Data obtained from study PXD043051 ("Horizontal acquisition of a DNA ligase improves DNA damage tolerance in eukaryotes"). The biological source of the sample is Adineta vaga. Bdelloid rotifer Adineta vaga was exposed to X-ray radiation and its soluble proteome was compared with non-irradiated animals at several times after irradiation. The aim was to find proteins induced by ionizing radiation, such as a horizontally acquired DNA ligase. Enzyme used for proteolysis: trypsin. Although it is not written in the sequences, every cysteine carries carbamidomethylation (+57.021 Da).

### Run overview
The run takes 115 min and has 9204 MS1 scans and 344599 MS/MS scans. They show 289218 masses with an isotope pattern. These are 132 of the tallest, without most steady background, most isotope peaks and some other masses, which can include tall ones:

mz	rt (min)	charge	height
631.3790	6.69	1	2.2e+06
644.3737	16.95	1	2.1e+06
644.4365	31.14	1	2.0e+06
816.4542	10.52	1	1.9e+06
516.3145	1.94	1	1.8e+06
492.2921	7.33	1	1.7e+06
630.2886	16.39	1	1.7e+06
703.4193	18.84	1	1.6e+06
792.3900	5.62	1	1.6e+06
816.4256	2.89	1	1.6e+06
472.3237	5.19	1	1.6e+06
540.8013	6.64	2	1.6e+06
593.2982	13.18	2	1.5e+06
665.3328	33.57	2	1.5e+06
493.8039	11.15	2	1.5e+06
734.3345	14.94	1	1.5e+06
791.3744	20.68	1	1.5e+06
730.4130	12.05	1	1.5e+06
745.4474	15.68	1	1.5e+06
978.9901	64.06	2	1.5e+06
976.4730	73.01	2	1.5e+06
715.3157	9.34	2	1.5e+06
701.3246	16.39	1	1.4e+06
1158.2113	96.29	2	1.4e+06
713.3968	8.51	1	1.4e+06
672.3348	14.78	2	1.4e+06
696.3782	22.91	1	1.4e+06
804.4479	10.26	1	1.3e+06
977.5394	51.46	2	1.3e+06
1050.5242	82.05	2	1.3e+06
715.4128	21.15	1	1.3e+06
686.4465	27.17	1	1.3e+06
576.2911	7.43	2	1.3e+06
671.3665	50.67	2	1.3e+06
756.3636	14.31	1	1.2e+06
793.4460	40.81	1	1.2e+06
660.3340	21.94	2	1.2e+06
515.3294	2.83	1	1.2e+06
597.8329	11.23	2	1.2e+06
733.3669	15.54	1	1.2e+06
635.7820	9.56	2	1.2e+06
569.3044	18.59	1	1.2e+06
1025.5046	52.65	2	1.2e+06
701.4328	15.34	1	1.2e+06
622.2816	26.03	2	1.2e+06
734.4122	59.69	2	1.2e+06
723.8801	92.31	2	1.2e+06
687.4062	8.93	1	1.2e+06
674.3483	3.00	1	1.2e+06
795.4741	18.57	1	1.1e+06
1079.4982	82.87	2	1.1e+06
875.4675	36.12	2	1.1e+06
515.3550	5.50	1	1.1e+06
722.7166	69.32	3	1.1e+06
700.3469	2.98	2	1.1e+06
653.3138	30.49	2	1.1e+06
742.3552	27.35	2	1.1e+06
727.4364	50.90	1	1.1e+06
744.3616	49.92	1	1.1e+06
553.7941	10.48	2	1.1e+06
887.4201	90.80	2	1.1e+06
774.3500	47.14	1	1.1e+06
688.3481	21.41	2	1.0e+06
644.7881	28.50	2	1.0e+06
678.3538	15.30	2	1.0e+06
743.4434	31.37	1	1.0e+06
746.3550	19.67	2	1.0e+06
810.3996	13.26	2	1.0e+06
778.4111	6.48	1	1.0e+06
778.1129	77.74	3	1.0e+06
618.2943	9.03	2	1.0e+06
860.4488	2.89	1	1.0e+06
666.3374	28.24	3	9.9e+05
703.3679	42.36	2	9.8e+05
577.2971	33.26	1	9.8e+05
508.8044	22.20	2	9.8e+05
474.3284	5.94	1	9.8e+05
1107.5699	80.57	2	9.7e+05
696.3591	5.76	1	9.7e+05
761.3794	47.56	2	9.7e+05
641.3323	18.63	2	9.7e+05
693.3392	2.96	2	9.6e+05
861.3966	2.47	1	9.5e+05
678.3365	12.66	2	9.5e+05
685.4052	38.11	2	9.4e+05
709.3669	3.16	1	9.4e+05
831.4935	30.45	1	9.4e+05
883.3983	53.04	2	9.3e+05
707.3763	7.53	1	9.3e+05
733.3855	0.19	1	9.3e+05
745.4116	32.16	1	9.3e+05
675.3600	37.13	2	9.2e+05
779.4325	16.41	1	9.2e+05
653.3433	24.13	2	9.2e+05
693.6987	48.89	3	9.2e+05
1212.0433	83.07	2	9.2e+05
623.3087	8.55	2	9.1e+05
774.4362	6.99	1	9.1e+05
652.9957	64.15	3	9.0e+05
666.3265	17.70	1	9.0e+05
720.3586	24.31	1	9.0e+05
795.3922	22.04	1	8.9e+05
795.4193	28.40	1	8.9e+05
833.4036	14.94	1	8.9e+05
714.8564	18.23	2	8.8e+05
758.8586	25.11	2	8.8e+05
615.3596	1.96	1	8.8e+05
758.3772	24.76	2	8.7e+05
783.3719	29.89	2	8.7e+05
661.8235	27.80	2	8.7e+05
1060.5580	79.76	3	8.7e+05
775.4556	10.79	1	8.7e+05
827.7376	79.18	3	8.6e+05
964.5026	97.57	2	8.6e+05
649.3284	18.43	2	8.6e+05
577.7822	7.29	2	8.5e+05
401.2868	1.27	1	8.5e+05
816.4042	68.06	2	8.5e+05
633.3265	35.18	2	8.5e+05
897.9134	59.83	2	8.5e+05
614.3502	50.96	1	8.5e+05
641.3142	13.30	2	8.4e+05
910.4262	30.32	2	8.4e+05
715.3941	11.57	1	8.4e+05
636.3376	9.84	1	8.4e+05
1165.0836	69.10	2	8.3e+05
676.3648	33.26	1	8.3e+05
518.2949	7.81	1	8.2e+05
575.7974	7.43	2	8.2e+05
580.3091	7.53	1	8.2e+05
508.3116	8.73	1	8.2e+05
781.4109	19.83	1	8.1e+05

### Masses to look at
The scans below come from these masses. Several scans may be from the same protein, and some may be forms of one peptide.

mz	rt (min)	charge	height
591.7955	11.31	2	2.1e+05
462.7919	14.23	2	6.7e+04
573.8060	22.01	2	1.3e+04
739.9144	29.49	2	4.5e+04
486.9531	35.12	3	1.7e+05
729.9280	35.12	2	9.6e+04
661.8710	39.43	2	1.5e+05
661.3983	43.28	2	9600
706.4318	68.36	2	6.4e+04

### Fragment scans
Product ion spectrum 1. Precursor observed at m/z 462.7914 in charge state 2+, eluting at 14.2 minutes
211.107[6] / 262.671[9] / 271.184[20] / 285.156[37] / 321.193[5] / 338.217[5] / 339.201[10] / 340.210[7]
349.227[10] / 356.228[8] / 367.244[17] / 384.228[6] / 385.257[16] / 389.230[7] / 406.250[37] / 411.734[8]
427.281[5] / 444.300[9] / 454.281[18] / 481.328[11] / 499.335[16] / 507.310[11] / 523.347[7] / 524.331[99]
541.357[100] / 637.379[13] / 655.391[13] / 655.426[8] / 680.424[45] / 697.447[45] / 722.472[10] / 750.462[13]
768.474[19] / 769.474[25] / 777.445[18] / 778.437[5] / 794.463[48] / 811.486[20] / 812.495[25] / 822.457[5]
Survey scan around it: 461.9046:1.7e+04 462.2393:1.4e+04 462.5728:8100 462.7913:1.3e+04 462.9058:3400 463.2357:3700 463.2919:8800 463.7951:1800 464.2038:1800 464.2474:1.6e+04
Candidates, best first:
- LNGVPLRR [probable]
Protein: Large ribosomal subunit protein eL6 (IZO911_LOCUS32911, A0A818GUF6, Adineta steineri)
Labelled peaks:
541.357	y4
524.331	y4-NH3
794.463	y7-NH3
697.447	y6
680.424	y6-NH3
285.156	b3
406.250	y7++
271.184	y4++
811.486	y7
454.281	p-NH3++
367.244	PLR internal
750.462	b7
349.227	y6++
722.472	a7
262.671	y4-NH3++
444.300	y3
356.228	a4
523.347	y4-H2O
384.228	b4
211.107	b2-NH3
427.281	y3-NH3

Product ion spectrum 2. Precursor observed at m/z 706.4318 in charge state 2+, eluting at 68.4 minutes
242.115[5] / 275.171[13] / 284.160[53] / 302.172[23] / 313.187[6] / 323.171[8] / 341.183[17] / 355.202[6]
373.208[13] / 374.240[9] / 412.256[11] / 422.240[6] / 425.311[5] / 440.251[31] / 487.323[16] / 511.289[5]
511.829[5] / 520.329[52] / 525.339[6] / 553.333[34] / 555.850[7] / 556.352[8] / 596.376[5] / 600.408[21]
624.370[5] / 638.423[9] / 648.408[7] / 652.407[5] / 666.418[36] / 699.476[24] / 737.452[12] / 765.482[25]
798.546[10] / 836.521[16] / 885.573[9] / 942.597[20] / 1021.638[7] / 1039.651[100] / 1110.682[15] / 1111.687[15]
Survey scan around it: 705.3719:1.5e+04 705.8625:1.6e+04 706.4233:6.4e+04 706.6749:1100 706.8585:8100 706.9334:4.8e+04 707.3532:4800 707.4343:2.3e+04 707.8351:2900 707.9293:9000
Candidates, best first:
- STVAPGTVVILVAGK [probable]
Protein: Large ribosomal subunit protein eL6 (IZO911_LOCUS32911, A0A818GUF6, Adineta steineri)
Labelled peaks:
699.476	y7
600.408	y6
341.183	b4-H2O
487.323	y5
275.171	y3
798.546	y8
374.240	y4

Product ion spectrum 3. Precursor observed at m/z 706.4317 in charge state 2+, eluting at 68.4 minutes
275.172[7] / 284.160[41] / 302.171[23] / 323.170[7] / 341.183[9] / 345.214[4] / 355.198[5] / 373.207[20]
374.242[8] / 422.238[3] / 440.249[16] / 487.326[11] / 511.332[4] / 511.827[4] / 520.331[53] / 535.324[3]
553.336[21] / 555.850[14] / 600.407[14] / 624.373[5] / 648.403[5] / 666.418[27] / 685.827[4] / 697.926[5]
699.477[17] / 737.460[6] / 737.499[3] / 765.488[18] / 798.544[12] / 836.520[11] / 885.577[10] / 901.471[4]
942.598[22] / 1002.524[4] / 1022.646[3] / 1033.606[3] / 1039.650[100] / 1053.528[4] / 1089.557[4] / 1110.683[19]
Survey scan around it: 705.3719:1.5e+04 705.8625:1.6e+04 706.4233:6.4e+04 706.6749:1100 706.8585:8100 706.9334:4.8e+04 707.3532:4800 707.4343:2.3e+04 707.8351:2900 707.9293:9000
Same precursor as scan 2 and at about the same time. The peaks in common include scan 2's y3, y4, y5, y6, y7 and y8.
Candidates, best first:
- STVAPGTVVILVAGK [probable]
Protein: Large ribosomal subunit protein eL6 (IZO911_LOCUS32911, A0A818GUF6, Adineta steineri)
Labelled peaks:
699.477	y7
600.407	y6
798.544	y8
487.326	y5
341.183	b4-H2O
374.242	y4
275.172	y3
697.926	p-NH3++

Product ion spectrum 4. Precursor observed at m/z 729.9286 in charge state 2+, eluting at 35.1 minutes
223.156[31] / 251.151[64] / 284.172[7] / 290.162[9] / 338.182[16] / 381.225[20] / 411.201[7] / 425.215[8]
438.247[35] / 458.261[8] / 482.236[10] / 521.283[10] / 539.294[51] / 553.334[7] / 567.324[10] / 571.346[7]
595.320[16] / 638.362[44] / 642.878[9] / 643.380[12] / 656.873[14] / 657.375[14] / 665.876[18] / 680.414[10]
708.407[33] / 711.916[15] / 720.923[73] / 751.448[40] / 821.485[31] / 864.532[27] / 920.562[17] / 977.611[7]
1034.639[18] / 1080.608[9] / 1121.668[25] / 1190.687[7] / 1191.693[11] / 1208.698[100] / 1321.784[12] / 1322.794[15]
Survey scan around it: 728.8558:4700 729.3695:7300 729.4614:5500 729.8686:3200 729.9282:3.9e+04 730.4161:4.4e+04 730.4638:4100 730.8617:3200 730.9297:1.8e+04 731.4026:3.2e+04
Candidates, best first:
- HLSSGLLLVTGPHK [secure]
Protein: Large ribosomal subunit protein eL6 (IZO911_LOCUS32911, A0A818GUF6, Adineta steineri)
Labelled peaks:
1208.698	y12
720.923	p-H2O++
251.151	b2
539.294	y5
638.362	y6
751.448	y7
438.247	y4
708.407	b7
223.156	a2
821.485	b8
864.532	y8
1121.668	y11
381.225	y3
1034.639	y10
920.562	b9
595.320	b6
338.182	b3
1322.794	y13 13C
657.375	b13++ 13C
656.873	b13++
1321.784	y13
1191.693	y12-H2O 13C
567.324	a6
521.283	y5-H2O
680.414	a7
482.236	b5
425.215	b4
1190.687	y12-H2O
977.611	y9
284.172	y2

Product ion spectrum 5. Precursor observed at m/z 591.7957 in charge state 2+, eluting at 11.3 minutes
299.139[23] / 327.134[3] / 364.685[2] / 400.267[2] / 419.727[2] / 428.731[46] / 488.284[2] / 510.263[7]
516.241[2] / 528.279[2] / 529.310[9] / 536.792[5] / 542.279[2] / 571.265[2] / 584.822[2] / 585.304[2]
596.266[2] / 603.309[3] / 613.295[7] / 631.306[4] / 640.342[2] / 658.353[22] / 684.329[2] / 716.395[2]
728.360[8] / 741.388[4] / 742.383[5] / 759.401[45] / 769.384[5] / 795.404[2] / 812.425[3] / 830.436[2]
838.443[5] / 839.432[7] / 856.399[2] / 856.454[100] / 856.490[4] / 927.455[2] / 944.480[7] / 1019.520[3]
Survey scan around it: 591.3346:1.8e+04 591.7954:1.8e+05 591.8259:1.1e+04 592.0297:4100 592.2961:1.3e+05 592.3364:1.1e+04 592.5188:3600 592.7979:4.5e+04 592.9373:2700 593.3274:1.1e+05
Candidates, best first:
- YYPTEERPK [secure]
Protein: a variant or close relative of Large ribosomal subunit protein eL6 (IZO911_LOCUS32911, A0A818GUF6, Adineta steineri)
Labelled peaks:
856.454	y7
428.731	y7++
759.401	y6
299.139	a2
658.353	y5
529.310	y4
510.263	y8++
839.432	y7-NH3
613.295	PTEER internal
838.443	y7-H2O
741.388	y6-H2O
327.134	b2
1019.520	y8
419.727	y7-H2O++
640.342	y5-H2O
516.241	TEER internal
400.267	y3

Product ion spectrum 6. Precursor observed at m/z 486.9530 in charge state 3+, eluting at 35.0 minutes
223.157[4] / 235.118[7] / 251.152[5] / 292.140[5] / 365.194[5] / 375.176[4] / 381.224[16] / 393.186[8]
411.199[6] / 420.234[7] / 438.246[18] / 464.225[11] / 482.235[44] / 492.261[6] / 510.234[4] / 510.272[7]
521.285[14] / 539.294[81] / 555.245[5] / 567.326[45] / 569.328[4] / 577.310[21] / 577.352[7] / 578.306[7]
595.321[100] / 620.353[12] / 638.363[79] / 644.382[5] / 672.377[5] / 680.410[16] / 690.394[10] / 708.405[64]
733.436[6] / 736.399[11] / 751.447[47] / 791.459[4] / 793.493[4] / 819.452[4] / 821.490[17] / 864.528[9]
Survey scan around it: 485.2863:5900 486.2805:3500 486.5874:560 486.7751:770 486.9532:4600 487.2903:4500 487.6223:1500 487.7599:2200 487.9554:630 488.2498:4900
Same neutral mass as scan 4, in a different charge state and at about the same time. The peaks in common include scan 4's b7, b8, y3, y4, y5, y6, y7 and y8.
Candidates, best first:
- HLSSGLLLVTGPHK [secure]
Protein: Large ribosomal subunit protein eL6 (IZO911_LOCUS32911, A0A818GUF6, Adineta steineri)
Labelled peaks:
595.321	b6
539.294	y5
638.363	y6
708.405	b7
751.447	y7
567.326	a6
482.235	b5
577.310	b6-H2O
438.246	y4
821.490	b8
680.410	a7
381.224	y3
521.285	y5-H2O
620.353	y6-H2O
464.225	b5-H2O
690.394	b7-H2O
864.528	y8
393.186	TGPH internal
420.234	y4-H2O
235.118	PH internal
733.436	y7-H2O
292.140	GPH internal
251.152	b2
793.493	a8
223.157	a2

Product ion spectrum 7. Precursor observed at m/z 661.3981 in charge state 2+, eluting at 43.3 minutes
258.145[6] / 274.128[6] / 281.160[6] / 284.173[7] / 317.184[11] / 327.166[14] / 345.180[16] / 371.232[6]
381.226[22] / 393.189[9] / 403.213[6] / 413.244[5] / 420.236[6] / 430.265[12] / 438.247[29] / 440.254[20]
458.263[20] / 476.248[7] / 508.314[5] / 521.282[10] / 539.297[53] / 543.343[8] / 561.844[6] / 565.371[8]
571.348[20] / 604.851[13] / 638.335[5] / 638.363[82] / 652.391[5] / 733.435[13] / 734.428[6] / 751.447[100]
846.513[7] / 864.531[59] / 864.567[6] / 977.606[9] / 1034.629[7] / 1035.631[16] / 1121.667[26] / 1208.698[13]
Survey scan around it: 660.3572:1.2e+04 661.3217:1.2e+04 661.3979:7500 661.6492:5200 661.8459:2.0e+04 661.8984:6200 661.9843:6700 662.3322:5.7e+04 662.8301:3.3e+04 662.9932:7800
Compared with scan 6, the neutral mass is about 137.06 Da lighter. The peaks in common include that scan's y3, y4, y5, y6, y7 and y8. Shifted by that mass: that scan's b5 to 345.180 (b4 here), b6 to 458.263 (b5 here), b7 to 571.348 (b6 here).
Candidates, best first:
- LSSGLLLVTGPHK [secure]
Protein: Large ribosomal subunit protein eL6 (IZO911_LOCUS32911, A0A818GUF6, Adineta steineri)
Labelled peaks:
751.447	y7
638.363	y6
864.531	y8
539.297	y5
438.247	y4
1121.667	y11
381.226	y3
571.348	b6
458.263	b5
440.254	b5-H2O
345.180	b4
327.166	b4-H2O
1208.698	y12
733.435	y7-H2O
604.851	y12++
430.265	a5
317.184	a4
521.282	y5-H2O
977.606	y9
393.189	TGPH internal
1034.629	y10
846.513	y8-H2O
284.173	y2
258.145	SGL internal
734.428	y7-NH3
420.236	y4-H2O
371.232	SGLL internal
652.391	p-H2O++

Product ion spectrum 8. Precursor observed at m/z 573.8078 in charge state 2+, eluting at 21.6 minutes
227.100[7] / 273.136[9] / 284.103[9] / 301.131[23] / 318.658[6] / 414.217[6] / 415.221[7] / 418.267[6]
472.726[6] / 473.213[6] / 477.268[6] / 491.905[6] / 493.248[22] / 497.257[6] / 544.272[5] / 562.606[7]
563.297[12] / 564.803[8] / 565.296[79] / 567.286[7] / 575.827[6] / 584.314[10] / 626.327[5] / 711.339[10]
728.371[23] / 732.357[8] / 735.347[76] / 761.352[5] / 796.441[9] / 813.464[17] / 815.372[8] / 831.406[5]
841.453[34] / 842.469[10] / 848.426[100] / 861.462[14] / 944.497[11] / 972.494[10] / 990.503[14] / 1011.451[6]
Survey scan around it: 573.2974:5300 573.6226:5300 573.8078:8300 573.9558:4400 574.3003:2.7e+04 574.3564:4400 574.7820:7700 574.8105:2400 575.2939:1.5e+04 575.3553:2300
Candidates, best first:
- RELNASGLMR [secure]
Protein: a variant or close relative of Large ribosomal subunit protein eL6 (IZO911_LOCUS32911, A0A818GUF6, Adineta steineri)
Labelled peaks:
565.296	p-NH3++
841.453	b8
728.371	b7
861.462	y8
990.503	y9
563.297	y5
944.497	a9
584.314	b5
972.494	b9
711.339	b7-NH3
564.803	p-H2O++
567.286	b5-NH3

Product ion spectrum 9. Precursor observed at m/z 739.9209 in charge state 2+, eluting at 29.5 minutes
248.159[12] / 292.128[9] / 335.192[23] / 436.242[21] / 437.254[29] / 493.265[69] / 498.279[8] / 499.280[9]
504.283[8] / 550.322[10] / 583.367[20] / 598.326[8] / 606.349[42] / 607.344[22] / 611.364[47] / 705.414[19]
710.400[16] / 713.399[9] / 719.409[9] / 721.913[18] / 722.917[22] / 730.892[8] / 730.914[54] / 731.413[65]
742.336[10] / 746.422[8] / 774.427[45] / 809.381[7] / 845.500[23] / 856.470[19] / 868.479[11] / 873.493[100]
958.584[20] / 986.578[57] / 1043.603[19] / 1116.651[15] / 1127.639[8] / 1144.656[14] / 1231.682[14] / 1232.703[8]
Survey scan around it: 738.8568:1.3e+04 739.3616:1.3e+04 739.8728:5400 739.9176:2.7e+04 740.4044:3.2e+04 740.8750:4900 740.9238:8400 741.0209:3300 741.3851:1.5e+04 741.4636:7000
Candidates, best first:
- RVNQIYVIGTSTK [secure]
Protein: Large ribosomal subunit protein eL6 (IZO911_LOCUS32911, A0A818GUF6, Adineta steineri)
Labelled peaks:
873.493	b7
493.265	y5
731.413	p-NH3++
986.578	b8
730.914	p-H2O++
611.364	b5
774.427	b6
606.349	y6
437.254	b7++
845.500	a7
335.192	y3
607.344	b11-H2O++
436.242	y4
583.367	a5
958.584	a8
1043.603	b9
705.414	y7
856.470	b7-NH3
1116.651	a10
1144.656	b10
1231.682	b11
248.159	y2
868.479	y8
498.279	b4
504.283	QIYV internal
1127.639	b10-NH3

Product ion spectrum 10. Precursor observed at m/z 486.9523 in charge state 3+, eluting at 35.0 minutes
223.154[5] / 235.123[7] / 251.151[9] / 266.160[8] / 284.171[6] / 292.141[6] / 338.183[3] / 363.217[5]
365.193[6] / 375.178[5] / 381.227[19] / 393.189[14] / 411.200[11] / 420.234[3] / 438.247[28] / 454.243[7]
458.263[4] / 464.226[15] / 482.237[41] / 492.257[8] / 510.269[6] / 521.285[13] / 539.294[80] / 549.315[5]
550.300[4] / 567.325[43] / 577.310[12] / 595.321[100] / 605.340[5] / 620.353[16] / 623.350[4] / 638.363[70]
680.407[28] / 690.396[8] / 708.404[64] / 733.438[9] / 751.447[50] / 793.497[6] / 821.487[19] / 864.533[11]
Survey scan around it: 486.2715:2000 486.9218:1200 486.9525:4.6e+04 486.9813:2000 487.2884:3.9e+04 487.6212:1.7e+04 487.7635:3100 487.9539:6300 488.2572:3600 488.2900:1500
Same precursor as scan 6 and at about the same time. Shared peaks include that scan's b7, b8, y3, y4, y5, y6, y7 and y8.
Candidates, best first:
- HLSSGLLLVTGPHK [secure]
Protein: Large ribosomal subunit protein eL6 (IZO911_LOCUS32911, A0A818GUF6, Adineta steineri)
Labelled peaks:
595.321	b6
539.294	y5
638.363	y6
708.404	b7
751.447	y7
567.325	a6
482.237	b5
438.247	y4
680.407	a7
821.487	b8
381.227	y3
620.353	y6-H2O
464.226	b5-H2O
393.189	TGPH internal
521.285	y5-H2O
577.310	b6-H2O
864.533	y8
251.151	b2
733.438	y7-H2O
690.396	b7-H2O
266.160	y2-H2O
454.243	a5
793.497	a8
292.141	GPH internal
284.171	y2
223.154	a2
363.217	y3-H2O
338.183	b3
420.234	y4-H2O

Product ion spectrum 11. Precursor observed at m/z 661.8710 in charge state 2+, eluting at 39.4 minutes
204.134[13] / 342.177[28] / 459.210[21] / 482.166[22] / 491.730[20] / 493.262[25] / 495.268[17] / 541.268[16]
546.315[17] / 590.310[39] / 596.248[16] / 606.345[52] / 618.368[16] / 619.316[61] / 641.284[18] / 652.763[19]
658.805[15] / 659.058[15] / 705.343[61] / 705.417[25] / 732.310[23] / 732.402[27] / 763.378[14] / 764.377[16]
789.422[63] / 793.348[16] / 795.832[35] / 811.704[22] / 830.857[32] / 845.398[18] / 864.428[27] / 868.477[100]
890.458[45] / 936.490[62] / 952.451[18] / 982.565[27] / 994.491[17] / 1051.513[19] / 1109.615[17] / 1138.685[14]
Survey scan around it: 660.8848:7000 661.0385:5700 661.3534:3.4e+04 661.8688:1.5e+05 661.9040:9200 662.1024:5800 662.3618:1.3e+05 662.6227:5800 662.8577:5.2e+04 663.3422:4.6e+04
Compared with scan 9, the neutral mass is about 156.10 Da lighter. Recurring here: that scan's y5, y6, y7 and y8. Moved by the same mass: scan 9's b4 to 342.177 (b3 here).
Candidates, best first:
- VNQIYVIGTSTK [secure]
Protein: Large ribosomal subunit protein eL6 (IZO911_LOCUS32911, A0A818GUF6, Adineta steineri)
Labelled peaks:
868.477	y8
606.345	y6
342.177	b3
705.417	y7
493.262	y5
1109.615	y10

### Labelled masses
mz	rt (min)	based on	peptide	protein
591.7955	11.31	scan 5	YYPTEERPK	a variant or close relative of Large ribosomal subunit protein eL6 (A0A818GUF6)
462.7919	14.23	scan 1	LNGVPLRR	Large ribosomal subunit protein eL6 (A0A818GUF6)
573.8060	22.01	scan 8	RELNASGLMR	a variant or close relative of Large ribosomal subunit protein eL6 (A0A818GUF6)
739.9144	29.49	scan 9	RVNQIYVIGTSTK	Large ribosomal subunit protein eL6 (A0A818GUF6)
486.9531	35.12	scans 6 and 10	HLSSGLLLVTGPHK	Large ribosomal subunit protein eL6 (A0A818GUF6)
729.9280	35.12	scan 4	HLSSGLLLVTGPHK	Large ribosomal subunit protein eL6 (A0A818GUF6)
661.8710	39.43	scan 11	VNQIYVIGTSTK	Large ribosomal subunit protein eL6 (A0A818GUF6)
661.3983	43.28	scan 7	LSSGLLLVTGPHK	Large ribosomal subunit protein eL6 (A0A818GUF6)
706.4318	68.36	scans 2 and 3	STVAPGTVVILVAGK	Large ribosomal subunit protein eL6 (A0A818GUF6)

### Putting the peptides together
- Scans 1, 2, 3, 4, 5, 6, 7, 8, 9, 10 and 11: 8 peptides of Large ribosomal subunit protein eL6 (IZO911_LOCUS32911, A0A818GUF6, Adineta steineri) or of its close relatives.